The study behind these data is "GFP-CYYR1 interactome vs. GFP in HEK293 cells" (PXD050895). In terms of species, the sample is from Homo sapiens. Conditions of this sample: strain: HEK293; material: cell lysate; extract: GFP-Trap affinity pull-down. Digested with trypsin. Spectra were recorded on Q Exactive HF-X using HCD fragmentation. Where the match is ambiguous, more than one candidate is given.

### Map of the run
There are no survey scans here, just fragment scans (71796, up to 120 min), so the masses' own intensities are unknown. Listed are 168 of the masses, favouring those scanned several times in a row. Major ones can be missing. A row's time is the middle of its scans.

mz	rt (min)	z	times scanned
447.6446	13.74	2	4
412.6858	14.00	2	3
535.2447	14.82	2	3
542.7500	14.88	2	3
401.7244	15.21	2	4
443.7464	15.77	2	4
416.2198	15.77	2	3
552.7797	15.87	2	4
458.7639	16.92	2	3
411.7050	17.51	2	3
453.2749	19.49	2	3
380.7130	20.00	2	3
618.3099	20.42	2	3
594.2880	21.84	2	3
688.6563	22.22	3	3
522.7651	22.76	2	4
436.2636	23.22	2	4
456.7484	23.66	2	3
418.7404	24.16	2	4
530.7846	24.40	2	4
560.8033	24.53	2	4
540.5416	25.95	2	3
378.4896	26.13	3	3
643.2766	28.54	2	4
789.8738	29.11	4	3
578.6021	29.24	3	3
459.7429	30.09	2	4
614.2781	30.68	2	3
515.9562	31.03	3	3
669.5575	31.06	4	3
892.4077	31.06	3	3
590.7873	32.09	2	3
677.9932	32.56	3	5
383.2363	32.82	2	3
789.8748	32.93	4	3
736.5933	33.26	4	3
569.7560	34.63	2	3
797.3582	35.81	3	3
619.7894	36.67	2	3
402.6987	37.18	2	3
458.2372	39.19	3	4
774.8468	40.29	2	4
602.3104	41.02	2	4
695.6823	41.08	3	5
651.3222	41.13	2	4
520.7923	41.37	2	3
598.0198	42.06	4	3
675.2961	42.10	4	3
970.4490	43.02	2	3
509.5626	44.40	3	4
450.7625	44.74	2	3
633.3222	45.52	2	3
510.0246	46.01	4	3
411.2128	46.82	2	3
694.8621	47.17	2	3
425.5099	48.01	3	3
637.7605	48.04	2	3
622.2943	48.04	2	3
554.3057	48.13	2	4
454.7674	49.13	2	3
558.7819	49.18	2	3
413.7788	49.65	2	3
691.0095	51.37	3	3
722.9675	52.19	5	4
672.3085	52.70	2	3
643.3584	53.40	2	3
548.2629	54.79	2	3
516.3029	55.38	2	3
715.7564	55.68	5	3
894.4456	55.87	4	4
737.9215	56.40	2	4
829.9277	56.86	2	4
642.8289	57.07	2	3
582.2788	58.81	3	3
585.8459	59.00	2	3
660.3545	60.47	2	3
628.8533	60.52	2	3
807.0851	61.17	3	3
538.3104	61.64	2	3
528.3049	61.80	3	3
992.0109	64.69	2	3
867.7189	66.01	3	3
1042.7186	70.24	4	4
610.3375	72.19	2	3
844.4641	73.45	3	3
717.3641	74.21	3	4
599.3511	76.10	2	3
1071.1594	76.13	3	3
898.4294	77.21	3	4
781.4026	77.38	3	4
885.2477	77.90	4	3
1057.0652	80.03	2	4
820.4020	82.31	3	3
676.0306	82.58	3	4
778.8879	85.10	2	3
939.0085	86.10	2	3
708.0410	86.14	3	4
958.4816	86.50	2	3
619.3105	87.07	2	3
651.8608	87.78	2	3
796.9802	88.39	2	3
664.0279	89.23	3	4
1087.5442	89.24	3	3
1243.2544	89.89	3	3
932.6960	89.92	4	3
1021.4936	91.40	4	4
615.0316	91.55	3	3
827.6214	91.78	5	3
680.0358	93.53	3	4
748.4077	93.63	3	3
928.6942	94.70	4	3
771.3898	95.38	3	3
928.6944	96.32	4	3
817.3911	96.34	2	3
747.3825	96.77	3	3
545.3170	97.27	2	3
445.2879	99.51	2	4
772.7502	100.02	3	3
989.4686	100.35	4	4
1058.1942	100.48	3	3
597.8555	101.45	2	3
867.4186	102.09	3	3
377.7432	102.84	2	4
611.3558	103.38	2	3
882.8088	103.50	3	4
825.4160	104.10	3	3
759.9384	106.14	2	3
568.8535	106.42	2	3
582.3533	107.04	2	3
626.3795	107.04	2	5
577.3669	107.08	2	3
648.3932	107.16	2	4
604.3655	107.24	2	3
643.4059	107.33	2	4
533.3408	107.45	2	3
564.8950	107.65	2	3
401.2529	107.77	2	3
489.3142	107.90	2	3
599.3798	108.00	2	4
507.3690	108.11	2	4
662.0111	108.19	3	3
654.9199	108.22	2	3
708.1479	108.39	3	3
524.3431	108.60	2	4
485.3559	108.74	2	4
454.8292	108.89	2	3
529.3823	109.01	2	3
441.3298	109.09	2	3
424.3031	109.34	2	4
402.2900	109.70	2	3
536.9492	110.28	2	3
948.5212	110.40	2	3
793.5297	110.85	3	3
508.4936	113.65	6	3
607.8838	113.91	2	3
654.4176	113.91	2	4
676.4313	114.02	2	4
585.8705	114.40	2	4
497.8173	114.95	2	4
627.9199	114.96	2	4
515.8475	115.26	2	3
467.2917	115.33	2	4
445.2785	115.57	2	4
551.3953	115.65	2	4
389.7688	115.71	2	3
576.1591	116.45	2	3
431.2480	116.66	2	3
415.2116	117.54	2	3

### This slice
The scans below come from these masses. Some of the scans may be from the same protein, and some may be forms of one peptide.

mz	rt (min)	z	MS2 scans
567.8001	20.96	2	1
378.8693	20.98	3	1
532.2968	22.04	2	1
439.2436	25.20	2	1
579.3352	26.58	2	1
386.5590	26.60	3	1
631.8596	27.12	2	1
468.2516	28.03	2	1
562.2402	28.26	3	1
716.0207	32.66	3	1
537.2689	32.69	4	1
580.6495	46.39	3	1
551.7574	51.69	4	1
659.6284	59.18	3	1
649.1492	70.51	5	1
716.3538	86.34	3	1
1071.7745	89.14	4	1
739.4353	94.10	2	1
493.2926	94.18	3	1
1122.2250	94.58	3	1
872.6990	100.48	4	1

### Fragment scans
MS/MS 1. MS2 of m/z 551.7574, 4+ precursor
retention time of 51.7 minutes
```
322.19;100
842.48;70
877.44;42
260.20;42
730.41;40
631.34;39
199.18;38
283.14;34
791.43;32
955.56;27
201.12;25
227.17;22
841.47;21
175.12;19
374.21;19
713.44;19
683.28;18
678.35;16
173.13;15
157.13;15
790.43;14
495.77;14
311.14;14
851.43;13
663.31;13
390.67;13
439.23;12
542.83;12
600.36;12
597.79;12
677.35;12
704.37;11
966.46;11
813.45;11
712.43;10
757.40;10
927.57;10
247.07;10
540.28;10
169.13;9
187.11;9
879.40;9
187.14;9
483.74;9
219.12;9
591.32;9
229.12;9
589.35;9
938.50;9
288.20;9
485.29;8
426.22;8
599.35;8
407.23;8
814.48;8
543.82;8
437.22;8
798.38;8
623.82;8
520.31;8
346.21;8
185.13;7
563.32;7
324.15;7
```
Leading candidate: IACHEEPVMDLDFDSQKAR [confident]
Source protein: Guanine nucleotide-binding protein subunit beta-like protein 1 (GNB1L, Q9BYB4)
Explained peaks: 175.12 y1; 589.35 y5; 704.37 y6; 851.43 y7; 426.22 y7^2; 966.46 y8; 483.74 y8^2; 540.28 y9^2; 597.79 y10^2; 663.31 y11^2; 185.13 b2; 683.28 b6; 390.67 b7^2; 879.40 b8; 485.29 y4-NH3; 157.13 a2

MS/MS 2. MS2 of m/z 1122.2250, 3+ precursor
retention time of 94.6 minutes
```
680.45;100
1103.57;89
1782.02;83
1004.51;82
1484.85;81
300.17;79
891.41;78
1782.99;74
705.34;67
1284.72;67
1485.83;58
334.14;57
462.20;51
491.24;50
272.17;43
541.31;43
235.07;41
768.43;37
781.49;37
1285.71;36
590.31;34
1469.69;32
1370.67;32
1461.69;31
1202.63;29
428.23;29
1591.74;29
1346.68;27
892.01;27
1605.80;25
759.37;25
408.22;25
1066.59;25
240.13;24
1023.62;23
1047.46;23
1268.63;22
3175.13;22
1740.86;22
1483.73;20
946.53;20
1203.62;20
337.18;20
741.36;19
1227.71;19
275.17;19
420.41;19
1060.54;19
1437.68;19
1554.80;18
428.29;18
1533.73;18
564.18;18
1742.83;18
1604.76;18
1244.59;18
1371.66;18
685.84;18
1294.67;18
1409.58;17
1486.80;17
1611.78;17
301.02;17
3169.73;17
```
Leading candidate: LWQADCSSRPLLLAGYEDGSVVLWDVSEQK [probable]
Source protein: Guanine nucleotide-binding protein subunit beta-like protein 1 (GNB1L, Q9BYB4)
Explained peaks: 275.17 y2; 491.24 y4; 590.31 y5; 705.34 y6; 891.41 y7; 1004.51 y8; 1103.57 y9; 1202.63 y10; 1346.68 y12; 1461.69 y13; 300.17 b2; 428.23 b3; 1047.46 b9; 1370.67 b12; 685.84 b12^2; 1554.80 b14; 1437.68 b26^2; 272.17 a2
Probably mixed in: M[+15.9949]SVQPTVSLGGFEITPPVVLR, charge 2, m/z 1122.10; its peaks: 235.07 b2; 334.14 b3; 462.20 b4; 680.45 y6; 781.49 y7; 1023.62 y9; 1227.71 y11; 1284.72 y12

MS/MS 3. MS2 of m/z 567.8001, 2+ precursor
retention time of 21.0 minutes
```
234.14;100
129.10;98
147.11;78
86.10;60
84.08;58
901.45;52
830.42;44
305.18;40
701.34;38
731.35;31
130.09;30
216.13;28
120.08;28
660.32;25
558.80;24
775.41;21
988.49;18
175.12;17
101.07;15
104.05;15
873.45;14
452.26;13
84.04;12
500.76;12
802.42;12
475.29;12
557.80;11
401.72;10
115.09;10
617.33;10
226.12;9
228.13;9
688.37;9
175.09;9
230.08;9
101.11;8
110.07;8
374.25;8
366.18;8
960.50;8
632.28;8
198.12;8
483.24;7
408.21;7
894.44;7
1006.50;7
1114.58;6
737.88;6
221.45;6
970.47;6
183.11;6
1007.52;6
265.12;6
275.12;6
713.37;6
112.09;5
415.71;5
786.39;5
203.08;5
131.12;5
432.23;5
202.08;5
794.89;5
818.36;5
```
Leading candidate: MASRVDAVASK [confident]
Source protein: Charged multivesicular body protein 1a (CHMP1A, Q9HD42)
Explained peaks: 147.11 y1; 234.14 y2; 305.18 y3; 475.29 y5; 203.08 b2; 660.32 b6; 731.35 b7; 366.18 b7^2; 830.42 b8; 415.71 b8^2; 901.45 b9; 988.49 b10; 129.10 y1-H2O; 130.09 y1-NH3; 216.13 y2-H2O; 970.47 b10-H2O; 175.09 a2; 802.42 a8; 960.50 a10; 558.80 parent-H2O^2; 84.08 imm. K-NH3; 101.11 imm. K; 104.05 imm. M; 112.09 imm. R-NH3

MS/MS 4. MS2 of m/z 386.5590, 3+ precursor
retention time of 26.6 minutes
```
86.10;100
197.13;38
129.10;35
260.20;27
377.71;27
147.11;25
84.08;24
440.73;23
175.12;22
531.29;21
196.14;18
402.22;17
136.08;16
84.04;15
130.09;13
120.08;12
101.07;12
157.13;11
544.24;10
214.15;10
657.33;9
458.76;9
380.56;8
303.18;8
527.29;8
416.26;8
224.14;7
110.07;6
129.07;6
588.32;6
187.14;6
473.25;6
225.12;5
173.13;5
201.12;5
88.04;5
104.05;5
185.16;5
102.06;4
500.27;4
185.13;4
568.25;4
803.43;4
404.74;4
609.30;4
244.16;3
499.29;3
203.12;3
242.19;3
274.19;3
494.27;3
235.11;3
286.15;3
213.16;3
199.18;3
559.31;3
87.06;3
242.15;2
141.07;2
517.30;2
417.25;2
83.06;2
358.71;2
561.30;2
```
Leading candidate: QLLSQGRDLK [confident]
Source protein: Guanine nucleotide-binding protein subunit beta-like protein 1 (GNB1L, Q9BYB4)
Explained peaks: 147.11 y1; 260.20 y2; 358.71 y6^2; 803.43 y7; 402.22 y7^2; 458.76 y8^2; 242.15 b2; 129.10 y1-H2O; 130.09 y1-NH3; 242.19 y2-H2O; 224.14 b2-H2O; 225.12 b2-NH3; 440.73 b8-H2O^2; 101.07 a1; 214.15 a2; 380.56 parent-H2O^3; 84.04 imm. Q-NH3; 84.08 imm. K-NH3; 86.10 imm. L/I; 88.04 imm. D

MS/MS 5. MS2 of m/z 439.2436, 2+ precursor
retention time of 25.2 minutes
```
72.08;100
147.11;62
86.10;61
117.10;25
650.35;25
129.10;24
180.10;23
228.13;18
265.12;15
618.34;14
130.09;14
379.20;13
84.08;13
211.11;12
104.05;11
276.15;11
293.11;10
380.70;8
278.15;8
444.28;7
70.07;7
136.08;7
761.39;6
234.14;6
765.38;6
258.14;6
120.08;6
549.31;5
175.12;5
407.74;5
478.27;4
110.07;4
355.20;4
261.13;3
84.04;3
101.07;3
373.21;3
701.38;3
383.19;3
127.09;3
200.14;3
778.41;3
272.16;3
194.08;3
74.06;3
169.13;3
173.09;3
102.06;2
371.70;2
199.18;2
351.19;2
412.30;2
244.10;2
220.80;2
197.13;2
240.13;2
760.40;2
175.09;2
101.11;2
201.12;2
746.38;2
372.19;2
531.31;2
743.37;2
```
Leading candidate: VQTAVTMK [confident]
Source protein: Charged multivesicular body protein 1a (CHMP1A, Q9HD42)
Explained peaks: 147.11 y1; 278.15 y2; 379.20 y3; 478.27 y4; 549.31 y5; 650.35 y6; 778.41 y7; 228.13 b2; 129.10 y1-H2O; 130.09 y1-NH3; 261.13 y2-NH3; 760.40 y7-H2O; 761.39 y7-NH3; 380.70 y7-H2O^2; 211.11 b2-NH3; 383.19 b4-NH3; 200.14 a2; 173.09 int. TA; 201.12 int. VT; 272.16 int. TAV; 373.21 int. TAVT; 72.08 imm. V; 74.06 imm. T; 84.04 imm. Q-NH3; 84.08 imm. K-NH3; 101.07 imm. Q; 101.11 imm. K; 104.05 imm. M
Probably mixed in: IM[+15.9949]SSPLSK, charge 2, m/z 439.74; its peaks: 234.14 y2; 444.28 y4; 531.31 y5; 618.34 y6; 765.38 y7

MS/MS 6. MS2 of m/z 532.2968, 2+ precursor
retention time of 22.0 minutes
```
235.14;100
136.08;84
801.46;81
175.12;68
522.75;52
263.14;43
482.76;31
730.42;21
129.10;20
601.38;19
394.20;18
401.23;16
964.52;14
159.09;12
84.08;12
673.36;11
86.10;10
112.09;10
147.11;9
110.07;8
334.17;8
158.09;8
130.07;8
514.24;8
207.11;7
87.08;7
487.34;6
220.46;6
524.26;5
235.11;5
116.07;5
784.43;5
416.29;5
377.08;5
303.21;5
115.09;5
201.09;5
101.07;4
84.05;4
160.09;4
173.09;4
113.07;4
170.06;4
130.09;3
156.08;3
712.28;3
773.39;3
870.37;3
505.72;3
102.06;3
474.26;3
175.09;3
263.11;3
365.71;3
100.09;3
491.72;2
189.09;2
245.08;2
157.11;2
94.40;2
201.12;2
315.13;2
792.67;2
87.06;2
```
Leading candidate: VYAENAIRK [confident]
Source protein: Charged multivesicular body protein 1a (CHMP1A, Q9HD42)
Explained peaks: 147.11 y1; 303.21 y2; 416.29 y3; 487.34 y4; 601.38 y5; 730.42 y6; 365.71 y6^2; 801.46 y7; 401.23 y7^2; 964.52 y8; 482.76 y8^2; 263.14 b2; 334.17 b3; 129.10 y1-H2O; 130.09 y1-NH3; 784.43 y7-NH3; 474.26 y8-NH3^2; 235.14 a2; 173.09 int. AE-CO; 201.09 int. AE; 207.11 int. YA-CO; 235.11 int. YA; 315.13 int. AEN; 84.05 imm. E-H2O; 84.08 imm. K-NH3; 86.10 imm. L/I; 87.06 imm. N; 102.06 imm. E; 112.09 imm. R-NH3; 136.08 imm. Y

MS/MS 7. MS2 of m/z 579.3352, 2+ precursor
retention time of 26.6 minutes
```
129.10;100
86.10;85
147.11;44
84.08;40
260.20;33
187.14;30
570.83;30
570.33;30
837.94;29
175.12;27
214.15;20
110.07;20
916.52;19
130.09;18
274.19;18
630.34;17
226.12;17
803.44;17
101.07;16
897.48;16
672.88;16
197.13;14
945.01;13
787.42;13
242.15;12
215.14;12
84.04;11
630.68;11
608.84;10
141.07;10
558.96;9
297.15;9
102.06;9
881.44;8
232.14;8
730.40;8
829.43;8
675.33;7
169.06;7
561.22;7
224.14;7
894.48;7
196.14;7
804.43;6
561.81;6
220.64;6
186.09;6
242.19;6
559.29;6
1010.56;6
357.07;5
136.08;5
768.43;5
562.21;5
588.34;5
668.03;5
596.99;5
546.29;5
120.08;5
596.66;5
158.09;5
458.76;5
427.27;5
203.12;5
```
Same neutral mass as scan 4, at another charge and at about the same time. Recurring here: scan 4's b2, y1, y2, y7 and y8^2.
Leading candidate: QLLSQGRDLK [confident]
Source protein: Guanine nucleotide-binding protein subunit beta-like protein 1 (GNB1L, Q9BYB4)
Explained peaks: 147.11 y1; 260.20 y2; 588.34 y5; 803.44 y7; 916.52 y8; 458.76 y8^2; 242.15 b2; 129.10 y1-H2O; 130.09 y1-NH3; 242.19 y2-H2O; 224.14 b2-H2O; 881.44 b8-NH3; 101.07 a1; 214.15 a2; 570.83 parent-NH3^2; 84.04 imm. Q-NH3; 84.08 imm. K-NH3; 86.10 imm. L/I

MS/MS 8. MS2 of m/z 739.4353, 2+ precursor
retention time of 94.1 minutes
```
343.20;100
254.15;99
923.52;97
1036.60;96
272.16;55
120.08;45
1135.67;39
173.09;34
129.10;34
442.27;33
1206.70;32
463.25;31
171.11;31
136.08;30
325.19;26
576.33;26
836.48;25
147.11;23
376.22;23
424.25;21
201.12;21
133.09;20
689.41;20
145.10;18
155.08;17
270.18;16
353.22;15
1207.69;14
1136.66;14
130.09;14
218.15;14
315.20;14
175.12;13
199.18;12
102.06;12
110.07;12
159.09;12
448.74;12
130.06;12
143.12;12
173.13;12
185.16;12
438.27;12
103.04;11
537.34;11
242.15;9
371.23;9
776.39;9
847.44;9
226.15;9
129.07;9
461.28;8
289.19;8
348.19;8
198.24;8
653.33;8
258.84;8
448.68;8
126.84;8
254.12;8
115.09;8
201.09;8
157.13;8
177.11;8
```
Leading candidate: ATVAVLSFILSSAAK [confident]
Source protein: COMM domain-containing protein 4 (COMMD4, Q9H0A8)
Explained peaks: 147.11 y1; 218.15 y2; 289.19 y3; 376.22 y4; 463.25 y5; 576.33 y6; 836.48 y8; 923.52 y9; 1036.60 y10; 1135.67 y11; 1206.70 y12; 173.09 b2; 272.16 b3; 343.20 b4; 442.27 b5; 129.10 y1-H2O; 130.09 y1-NH3; 201.12 y2-NH3; 155.08 b2-H2O; 254.15 b3-H2O; 325.19 b4-H2O; 424.25 b5-H2O; 537.34 b6-H2O; 145.10 a2; 315.20 a4; 143.12 int. VA-CO; 171.11 int. VA; 270.18 int. VAV; 348.19 int. LSF; 371.23 int. TVAV; 461.28 int. LSFI; 120.08 imm. F

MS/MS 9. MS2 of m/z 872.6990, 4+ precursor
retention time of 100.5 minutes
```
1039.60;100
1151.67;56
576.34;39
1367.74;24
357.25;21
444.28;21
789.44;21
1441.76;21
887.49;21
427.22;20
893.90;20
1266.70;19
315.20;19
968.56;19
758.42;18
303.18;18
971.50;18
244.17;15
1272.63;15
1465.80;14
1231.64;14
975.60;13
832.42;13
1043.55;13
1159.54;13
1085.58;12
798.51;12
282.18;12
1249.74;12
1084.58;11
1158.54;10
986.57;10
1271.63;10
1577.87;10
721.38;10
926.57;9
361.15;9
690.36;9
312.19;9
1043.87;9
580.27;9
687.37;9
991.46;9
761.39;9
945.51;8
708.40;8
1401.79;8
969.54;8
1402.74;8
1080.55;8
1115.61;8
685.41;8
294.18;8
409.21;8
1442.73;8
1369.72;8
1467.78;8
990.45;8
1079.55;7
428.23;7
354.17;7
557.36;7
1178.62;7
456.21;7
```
Leading candidate: TMQPLAVLAFHSAAVQCVAFTADGLLAAGSKDQR [probable]
Source protein: Guanine nucleotide-binding protein subunit beta-like protein 1 (GNB1L, Q9BYB4)
Explained peaks: 303.18 y2; 690.36 y6; 761.39 y7; 832.42 y8; 945.51 y9; 1115.61 y11; 1402.74 y14; 361.15 b3; 1367.74 b13; 1043.55 b20^2

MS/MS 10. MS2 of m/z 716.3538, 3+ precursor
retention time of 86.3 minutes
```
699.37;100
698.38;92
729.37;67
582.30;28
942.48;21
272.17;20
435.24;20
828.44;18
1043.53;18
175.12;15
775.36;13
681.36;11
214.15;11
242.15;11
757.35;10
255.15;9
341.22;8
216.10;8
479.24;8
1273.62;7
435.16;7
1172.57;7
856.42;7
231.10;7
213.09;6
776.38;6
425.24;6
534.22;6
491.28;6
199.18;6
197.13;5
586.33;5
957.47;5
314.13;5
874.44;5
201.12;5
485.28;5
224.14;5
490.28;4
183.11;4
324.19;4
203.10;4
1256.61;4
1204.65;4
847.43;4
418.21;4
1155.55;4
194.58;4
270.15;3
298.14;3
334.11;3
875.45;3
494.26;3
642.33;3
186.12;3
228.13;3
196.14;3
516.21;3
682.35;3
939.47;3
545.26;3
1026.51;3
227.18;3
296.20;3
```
Leading candidate: QLVTSMDVTETNVFFYPR [confident]
Source protein: Protein transport protein Sec24C (SEC24C, P53992)
Explained peaks: 175.12 y1; 272.17 y2; 435.24 y3; 582.30 y4; 729.37 y5; 828.44 y6; 942.48 y7; 1043.53 y8; 1172.57 y9; 1273.62 y10; 242.15 b2; 341.22 b3; 775.36 b7; 874.44 b8; 255.15 y2-NH3; 418.21 y3-NH3; 1026.51 y8-NH3; 1155.55 y9-NH3; 224.14 b2-H2O; 324.19 b3-NH3; 425.24 b4-NH3; 642.33 b6-H2O; 757.35 b7-H2O; 856.42 b8-H2O; 957.47 b9-H2O; 214.15 a2; 183.11 int. VT-H2O; 201.12 int. VT; 203.10 int. TE-CO; 213.09 int. TE-H2O; 216.10 int. TN; 231.10 int. TE; 334.11 int. SMD; 435.16 int. TSMD

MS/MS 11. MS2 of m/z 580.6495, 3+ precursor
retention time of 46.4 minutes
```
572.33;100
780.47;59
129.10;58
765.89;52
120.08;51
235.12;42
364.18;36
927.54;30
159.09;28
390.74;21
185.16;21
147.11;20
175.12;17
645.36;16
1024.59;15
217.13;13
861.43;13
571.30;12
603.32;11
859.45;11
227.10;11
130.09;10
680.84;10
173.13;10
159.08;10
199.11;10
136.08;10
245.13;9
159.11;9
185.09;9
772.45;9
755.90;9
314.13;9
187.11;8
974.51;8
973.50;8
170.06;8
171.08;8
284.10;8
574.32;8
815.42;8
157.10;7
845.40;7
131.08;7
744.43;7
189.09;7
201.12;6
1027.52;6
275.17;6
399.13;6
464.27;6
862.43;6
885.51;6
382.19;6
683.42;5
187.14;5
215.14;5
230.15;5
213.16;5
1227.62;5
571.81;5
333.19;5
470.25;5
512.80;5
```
Leading candidate: KTPSVSLTSVHPDLMK [probable]
Source protein: Vacuolar fusion protein CCZ1 homolog (CCZ1, P86791)
Explained peaks: 147.11 y1; 603.32 y5; 1027.52 y9; 755.90 y14^2; 230.15 b2; 129.10 y1-H2O; 130.09 y1-NH3; 199.11 b4-NH3^2

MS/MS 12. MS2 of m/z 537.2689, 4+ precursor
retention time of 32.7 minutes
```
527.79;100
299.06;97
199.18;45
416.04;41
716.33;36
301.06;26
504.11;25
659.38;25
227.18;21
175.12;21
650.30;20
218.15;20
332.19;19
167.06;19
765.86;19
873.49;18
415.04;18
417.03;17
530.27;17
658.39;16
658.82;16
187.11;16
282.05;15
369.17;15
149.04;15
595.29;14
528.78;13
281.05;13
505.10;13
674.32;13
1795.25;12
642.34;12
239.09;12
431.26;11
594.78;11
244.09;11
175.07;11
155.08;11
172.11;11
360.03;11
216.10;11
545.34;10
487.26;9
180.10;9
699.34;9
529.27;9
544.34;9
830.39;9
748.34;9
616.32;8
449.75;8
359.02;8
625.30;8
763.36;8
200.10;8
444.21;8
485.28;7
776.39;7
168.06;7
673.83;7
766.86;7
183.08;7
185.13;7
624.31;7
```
Leading candidate: LISSSQVDQETGFNRHEAK [probable]
Source protein: E3 ubiquitin-protein ligase Praja-2 (PJA2, O43164)
Explained peaks: 218.15 y2; 530.27 y9^2; 594.78 y10^2; 658.82 y11^2; 716.33 y12^2; 765.86 y13^2; 227.18 b2; 616.32 b6; 650.30 y11-NH3^2; 199.18 a2

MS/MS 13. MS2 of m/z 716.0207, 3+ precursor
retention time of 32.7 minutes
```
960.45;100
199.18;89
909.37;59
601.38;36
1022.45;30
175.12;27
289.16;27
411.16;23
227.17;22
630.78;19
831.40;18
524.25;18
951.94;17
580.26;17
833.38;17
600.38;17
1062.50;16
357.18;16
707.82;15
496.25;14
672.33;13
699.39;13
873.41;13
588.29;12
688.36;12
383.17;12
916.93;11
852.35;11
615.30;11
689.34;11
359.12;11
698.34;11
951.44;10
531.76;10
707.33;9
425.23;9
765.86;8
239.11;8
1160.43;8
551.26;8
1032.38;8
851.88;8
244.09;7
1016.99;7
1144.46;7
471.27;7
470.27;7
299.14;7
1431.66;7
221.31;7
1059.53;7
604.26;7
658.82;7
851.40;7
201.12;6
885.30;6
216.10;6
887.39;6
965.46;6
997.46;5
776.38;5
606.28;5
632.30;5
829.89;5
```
The same neutral mass as scan 12, in a different charge state and at about the same time. Recurring here: that scan's b2, y11^2 and y13^2.
Leading candidate: LISSSQVDQETGFNRHEAK [confident]
Source protein: E3 ubiquitin-protein ligase Praja-2 (PJA2, O43164)
Explained peaks: 1059.53 y9; 658.82 y11^2; 1431.66 y12; 765.86 y13^2; 829.89 y14^2; 873.41 y15^2; 916.93 y16^2; 960.45 y17^2; 1016.99 y18^2; 227.17 b2; 201.12 y2-NH3; 707.33 y12-H2O^2; 707.82 y12-NH3^2; 951.44 y17-H2O^2; 951.94 y17-NH3^2; 470.27 b5-H2O; 199.18 a2

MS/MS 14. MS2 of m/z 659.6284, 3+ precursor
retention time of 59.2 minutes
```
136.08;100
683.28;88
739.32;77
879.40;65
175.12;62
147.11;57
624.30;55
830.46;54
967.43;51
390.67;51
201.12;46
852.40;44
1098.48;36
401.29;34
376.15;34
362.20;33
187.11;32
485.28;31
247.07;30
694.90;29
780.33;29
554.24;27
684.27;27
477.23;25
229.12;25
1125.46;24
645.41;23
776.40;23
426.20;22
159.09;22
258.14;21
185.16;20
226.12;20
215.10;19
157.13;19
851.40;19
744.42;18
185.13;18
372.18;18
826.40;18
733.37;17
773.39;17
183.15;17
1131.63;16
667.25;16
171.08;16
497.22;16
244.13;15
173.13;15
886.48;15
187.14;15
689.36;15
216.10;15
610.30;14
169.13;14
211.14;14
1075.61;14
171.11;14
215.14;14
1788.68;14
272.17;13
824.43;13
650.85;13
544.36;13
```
Compared with scan 1, this peptide measures about 227.14 Da lighter. Shared peaks include that scan's b2, b6, b7^2 and b8. Shifted by that mass: scan 1's y5 to 362.20 (y3 here), y6 to 477.23 (y4 here), y7 to 624.30 (y5 here), y8 to 739.32 (y6 here).
Leading candidate: IACHEEPVMDLDFDSQK [confident]
Source protein: Guanine nucleotide-binding protein subunit beta-like protein 1 (GNB1L, Q9BYB4)
Explained peaks: 147.11 y1; 362.20 y3; 477.23 y4; 624.30 y5; 739.32 y6; 852.40 y7; 967.43 y8; 1098.48 y9; 185.13 b2; 554.24 b5; 683.28 b6; 780.33 b7; 390.67 b7^2; 879.40 b8; 1125.46 b10; 258.14 y2-NH3; 157.13 a2; 851.40 a8; 201.12 int. DL-CO; 216.10 int. SQ; 229.12 int. DL; 247.07 int. MD

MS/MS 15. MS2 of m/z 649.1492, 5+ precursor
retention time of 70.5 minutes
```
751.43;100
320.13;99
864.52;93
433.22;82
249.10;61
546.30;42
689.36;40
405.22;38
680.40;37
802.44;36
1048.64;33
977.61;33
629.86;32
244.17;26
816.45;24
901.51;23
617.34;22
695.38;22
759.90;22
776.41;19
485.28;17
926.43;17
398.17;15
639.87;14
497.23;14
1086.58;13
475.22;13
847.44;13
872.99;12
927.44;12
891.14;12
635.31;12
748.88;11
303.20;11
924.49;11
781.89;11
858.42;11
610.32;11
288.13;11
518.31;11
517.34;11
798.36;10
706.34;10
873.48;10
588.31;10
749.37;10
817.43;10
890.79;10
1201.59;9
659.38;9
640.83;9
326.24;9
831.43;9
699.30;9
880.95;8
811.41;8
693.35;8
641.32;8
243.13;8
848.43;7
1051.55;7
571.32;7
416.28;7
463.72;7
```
Leading candidate: WTLAVPGRGSDEVQILEMPSKTSVCALKPK isolated at M+1 [probable]
Source protein: Guanine nucleotide-binding protein subunit beta-like protein 1 (GNB1L, Q9BYB4)
Explained peaks: 244.17 y2; 629.86 y12^2; 695.38 y13^2; 759.90 y14^2; 816.45 y15^2; 872.99 y16^2; 288.13 b2; 571.32 b5; 635.31 b12^2; 748.88 b14^2

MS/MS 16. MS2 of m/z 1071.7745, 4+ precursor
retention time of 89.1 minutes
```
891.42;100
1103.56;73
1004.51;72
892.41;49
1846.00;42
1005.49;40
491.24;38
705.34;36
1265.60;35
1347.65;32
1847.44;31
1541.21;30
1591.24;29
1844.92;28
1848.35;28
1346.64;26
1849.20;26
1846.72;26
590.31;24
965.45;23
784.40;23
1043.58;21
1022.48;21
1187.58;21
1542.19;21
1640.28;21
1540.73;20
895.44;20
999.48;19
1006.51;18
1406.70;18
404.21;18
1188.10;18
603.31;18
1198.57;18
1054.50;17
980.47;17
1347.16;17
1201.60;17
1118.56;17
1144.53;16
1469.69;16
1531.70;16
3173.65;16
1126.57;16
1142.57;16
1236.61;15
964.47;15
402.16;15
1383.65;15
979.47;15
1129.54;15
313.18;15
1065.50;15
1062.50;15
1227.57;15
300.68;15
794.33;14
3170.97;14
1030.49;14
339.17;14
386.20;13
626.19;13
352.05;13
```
Leading candidate: LGM[+15.9949]PMCLRLWQ[+0.9840]ADCSSRPLLLAGYEDGSVVLWDVSEQK isolated at M+1 [likely]; LGMPM[+15.9949]CLRLWQADCSSRPLLLAGYEDGSVVLWDVSEQK isolated at M+2 [unlikely]
Source protein: Guanine nucleotide-binding protein subunit beta-like protein 1 (GNB1L, Q9BYB4)
Explained peaks for the first candidate: 404.21 y3; 491.24 y4; 590.31 y5; 705.34 y6; 891.42 y7; 1004.51 y8; 1103.56 y9; 1346.64 b11; 1201.60 b21^2; 1347.16 b24^2; 1541.21 b28^2; 1640.28 b30^2; 386.20 y3-H2O; 1347.65 b24^2+i

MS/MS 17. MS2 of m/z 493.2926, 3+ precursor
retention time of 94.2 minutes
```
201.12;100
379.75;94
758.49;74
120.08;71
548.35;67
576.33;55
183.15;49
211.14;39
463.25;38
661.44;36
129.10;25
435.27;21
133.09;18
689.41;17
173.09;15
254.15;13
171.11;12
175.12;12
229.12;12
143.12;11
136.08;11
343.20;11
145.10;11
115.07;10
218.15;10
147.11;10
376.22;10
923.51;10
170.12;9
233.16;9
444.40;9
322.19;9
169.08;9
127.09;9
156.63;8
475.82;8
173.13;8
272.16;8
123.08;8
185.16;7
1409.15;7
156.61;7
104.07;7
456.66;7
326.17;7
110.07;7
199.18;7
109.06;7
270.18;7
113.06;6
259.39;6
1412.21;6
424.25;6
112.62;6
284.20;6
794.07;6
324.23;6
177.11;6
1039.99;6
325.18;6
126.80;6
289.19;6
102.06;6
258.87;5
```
Same neutral mass as scan 8, at another charge and at about the same time. Shared peaks include scan 8's b4, y1, y2, y3, y4, y5, y6 and y9.
Leading candidate: ATVAVLSFILSSAAK [confident]
Source protein: COMM domain-containing protein 4 (COMMD4, Q9H0A8)
Explained peaks: 147.11 y1; 218.15 y2; 289.19 y3; 145.10 y3^2; 376.22 y4; 463.25 y5; 576.33 y6; 689.41 y7; 923.51 y9; 173.09 b2; 272.16 b3; 343.20 b4; 129.10 y1-H2O; 201.12 y2-NH3; 254.15 b3-H2O; 325.18 b4-H2O; 424.25 b5-H2O; 270.18 int. VAV; 120.08 imm. F
Probably mixed in: DLPLLLFR, charge 2, m/z 493.81; its peaks: 175.12 y1; 229.12 b2; 322.19 y2; 326.17 b3; 435.27 y3; 548.35 y4; 661.44 y5; 758.49 y6

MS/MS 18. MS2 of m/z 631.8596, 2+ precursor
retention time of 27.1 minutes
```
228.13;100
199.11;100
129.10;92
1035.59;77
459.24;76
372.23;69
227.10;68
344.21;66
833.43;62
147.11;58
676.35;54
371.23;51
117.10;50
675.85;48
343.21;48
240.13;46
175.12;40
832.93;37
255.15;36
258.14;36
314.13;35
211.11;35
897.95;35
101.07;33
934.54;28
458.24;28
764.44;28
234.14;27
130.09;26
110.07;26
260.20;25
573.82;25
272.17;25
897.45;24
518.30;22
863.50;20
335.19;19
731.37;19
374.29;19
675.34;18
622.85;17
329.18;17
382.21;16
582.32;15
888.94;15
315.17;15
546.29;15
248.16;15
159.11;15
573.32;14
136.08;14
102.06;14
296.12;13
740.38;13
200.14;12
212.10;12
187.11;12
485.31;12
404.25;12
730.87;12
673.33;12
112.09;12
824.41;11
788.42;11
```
Compared with scan 5, this peptide measures about 385.23 Da heavier. Shared peaks include scan 5's b2 and y1. Shifted by that mass: scan 5's y3 to 764.44 (y7 here), y4 to 863.50 (y8 here), y5 to 934.54 (y9 here), y6 to 1035.59 (y10 here).
Leading candidate: VQTAVTMKGVTK [confident]
Source protein: Charged multivesicular body protein 1a (CHMP1A, Q9HD42)
Explained peaks: 147.11 y1; 248.16 y2; 404.25 y4; 764.44 y7; 863.50 y8; 934.54 y9; 1035.59 y10; 518.30 y10^2; 582.32 y11^2; 228.13 b2; 329.18 b3; 731.37 b7; 129.10 y1-H2O; 130.09 y1-NH3; 573.32 y11-H2O^2; 573.82 y11-NH3^2; 211.11 b2-NH3; 382.21 b4-H2O; 200.14 a2; 622.85 parent-H2O^2; 240.13 int. GVT-H2O; 258.14 int. GVT; 101.07 imm. Q

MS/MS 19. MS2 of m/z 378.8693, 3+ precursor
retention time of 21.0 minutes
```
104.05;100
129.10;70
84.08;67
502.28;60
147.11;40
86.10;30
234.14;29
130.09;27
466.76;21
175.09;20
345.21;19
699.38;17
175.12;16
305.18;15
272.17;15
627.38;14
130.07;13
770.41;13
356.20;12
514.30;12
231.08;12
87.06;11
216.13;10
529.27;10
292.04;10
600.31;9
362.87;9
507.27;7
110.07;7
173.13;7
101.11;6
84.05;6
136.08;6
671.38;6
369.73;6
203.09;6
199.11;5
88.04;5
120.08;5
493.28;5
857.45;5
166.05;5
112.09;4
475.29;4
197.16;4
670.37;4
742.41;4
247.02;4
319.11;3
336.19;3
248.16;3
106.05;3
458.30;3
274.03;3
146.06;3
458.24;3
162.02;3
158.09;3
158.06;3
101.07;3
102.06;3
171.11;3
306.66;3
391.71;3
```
Same neutral mass as scan 3, in a different charge state and at about the same time. Recurring here: that scan's b2, y1, y2, y3 and y5.
Leading candidate: MASRVDAVASK [confident]
Source protein: Charged multivesicular body protein 1a (CHMP1A, Q9HD42)
Explained peaks: 147.11 y1; 234.14 y2; 305.18 y3; 475.29 y5; 466.76 y9^2; 502.28 y10^2; 203.09 b2; 129.10 y1-H2O; 130.09 y1-NH3; 216.13 y2-H2O; 493.28 y10-H2O^2; 175.09 a2; 171.11 int. AV; 84.08 imm. K-NH3; 88.04 imm. D; 101.11 imm. K; 104.05 imm. M; 112.09 imm. R-NH3

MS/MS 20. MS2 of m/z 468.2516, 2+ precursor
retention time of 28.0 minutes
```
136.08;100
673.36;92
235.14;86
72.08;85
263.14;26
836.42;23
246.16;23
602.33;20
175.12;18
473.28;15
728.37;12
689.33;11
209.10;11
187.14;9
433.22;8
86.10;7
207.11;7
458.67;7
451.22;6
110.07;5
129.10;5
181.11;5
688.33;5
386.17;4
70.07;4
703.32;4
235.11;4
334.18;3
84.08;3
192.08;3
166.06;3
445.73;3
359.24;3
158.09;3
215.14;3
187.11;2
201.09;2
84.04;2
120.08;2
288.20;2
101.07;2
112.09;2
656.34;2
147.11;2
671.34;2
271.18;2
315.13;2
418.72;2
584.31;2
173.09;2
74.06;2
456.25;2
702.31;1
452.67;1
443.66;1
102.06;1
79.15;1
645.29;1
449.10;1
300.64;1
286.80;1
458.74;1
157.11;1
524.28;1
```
Compared with scan 6, the neutral mass is about 128.09 Da lighter. Shared peaks include that scan's b2 and b3. Shifted by that mass: scan 6's y2 to 175.12 (y1 here), y3 to 288.20 (y2 here), y4 to 359.24 (y3 here), y5 to 473.28 (y4 here), y6 to 602.33 (y5 here).
Leading candidate: VYAENAIR [confident]
Source protein: Charged multivesicular body protein 1a (CHMP1A, Q9HD42)
Explained peaks: 175.12 y1; 288.20 y2; 359.24 y3; 473.28 y4; 602.33 y5; 673.36 y6; 836.42 y7; 418.72 y7^2; 263.14 b2; 334.18 b3; 157.11 y1-H2O; 158.09 y1-NH3; 271.18 y2-NH3; 456.25 y4-NH3; 584.31 y5-H2O; 656.34 y6-NH3; 235.14 a2; 173.09 int. AE-CO; 201.09 int. AE; 207.11 int. YA-CO; 235.11 int. YA; 315.13 int. AEN; 386.17 int. AENA; 72.08 imm. V; 84.04 imm. E-H2O; 86.10 imm. L/I; 102.06 imm. E; 112.09 imm. R-NH3; 136.08 imm. Y

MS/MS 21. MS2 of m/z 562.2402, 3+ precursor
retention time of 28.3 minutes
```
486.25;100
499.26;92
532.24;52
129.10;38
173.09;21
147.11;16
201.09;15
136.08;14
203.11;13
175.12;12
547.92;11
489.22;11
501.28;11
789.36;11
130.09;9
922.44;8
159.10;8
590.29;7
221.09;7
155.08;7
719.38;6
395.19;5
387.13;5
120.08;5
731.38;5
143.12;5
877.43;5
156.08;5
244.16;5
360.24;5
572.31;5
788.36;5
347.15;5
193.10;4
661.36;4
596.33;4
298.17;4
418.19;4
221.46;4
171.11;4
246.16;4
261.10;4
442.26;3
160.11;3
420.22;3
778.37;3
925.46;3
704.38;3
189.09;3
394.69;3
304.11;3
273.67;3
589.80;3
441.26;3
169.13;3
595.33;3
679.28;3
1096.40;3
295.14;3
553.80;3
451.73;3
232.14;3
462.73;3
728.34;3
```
Leading candidate: unassigned

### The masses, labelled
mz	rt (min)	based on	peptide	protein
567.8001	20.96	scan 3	MASRVDAVASK	CHMP1A
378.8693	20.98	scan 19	MASRVDAVASK	CHMP1A
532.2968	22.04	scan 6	VYAENAIRK	CHMP1A
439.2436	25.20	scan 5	VQTAVTMK	CHMP1A
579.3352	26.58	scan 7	QLLSQGRDLK	GNB1L
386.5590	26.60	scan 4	QLLSQGRDLK	GNB1L
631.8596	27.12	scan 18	VQTAVTMKGVTK	CHMP1A
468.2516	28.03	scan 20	VYAENAIR	CHMP1A
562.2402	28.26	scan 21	not assigned	-
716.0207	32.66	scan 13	LISSSQVDQETGFNRHEAK	PJA2
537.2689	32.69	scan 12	LISSSQVDQETGFNRHEAK	PJA2
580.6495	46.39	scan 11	KTPSVSLTSVHPDLMK	CCZ1
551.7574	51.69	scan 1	IACHEEPVMDLDFDSQKAR	GNB1L
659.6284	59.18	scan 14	IACHEEPVMDLDFDSQK	GNB1L
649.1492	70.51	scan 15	WTLAVPGRGSDEVQILEMPSKTSVCALKPK isolated at M+1	GNB1L
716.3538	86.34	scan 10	QLVTSMDVTETNVFFYPR	SEC24C
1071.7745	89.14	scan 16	LGM[+15.9949]PMCLRLWQ[+0.9840]ADCSSRPLLLAGYEDGSVVLWDVSEQK isolated at M+1 (modification uncertain)	GNB1L
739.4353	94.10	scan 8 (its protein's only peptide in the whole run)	ATVAVLSFILSSAAK	COMMD4 (rests on one peptide)
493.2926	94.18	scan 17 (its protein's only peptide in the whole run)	ATVAVLSFILSSAAK	COMMD4 (rests on one peptide)
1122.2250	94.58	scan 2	LWQADCSSRPLLLAGYEDGSVVLWDVSEQK	GNB1L
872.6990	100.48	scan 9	TMQPLAVLAFHSAAVQCVAFTADGLLAAGSKDQR	GNB1L

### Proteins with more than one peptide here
- Scans 1, 2, 4, 7, 9, 14, 15 and 16: 7 peptides of Guanine nucleotide-binding protein subunit beta-like protein 1 (GNB1L, Q9BYB4). These scans cover residues 82-91, 128-157, 162-199, 204-222 and 284-317 of its 327 residues.
- Scans 3, 5, 6, 18, 19 and 20: 5 peptides of Charged multivesicular body protein 1a (CHMP1A, Q9HD42). These scans cover residues 47-55 and 65-87 of its 196 residues.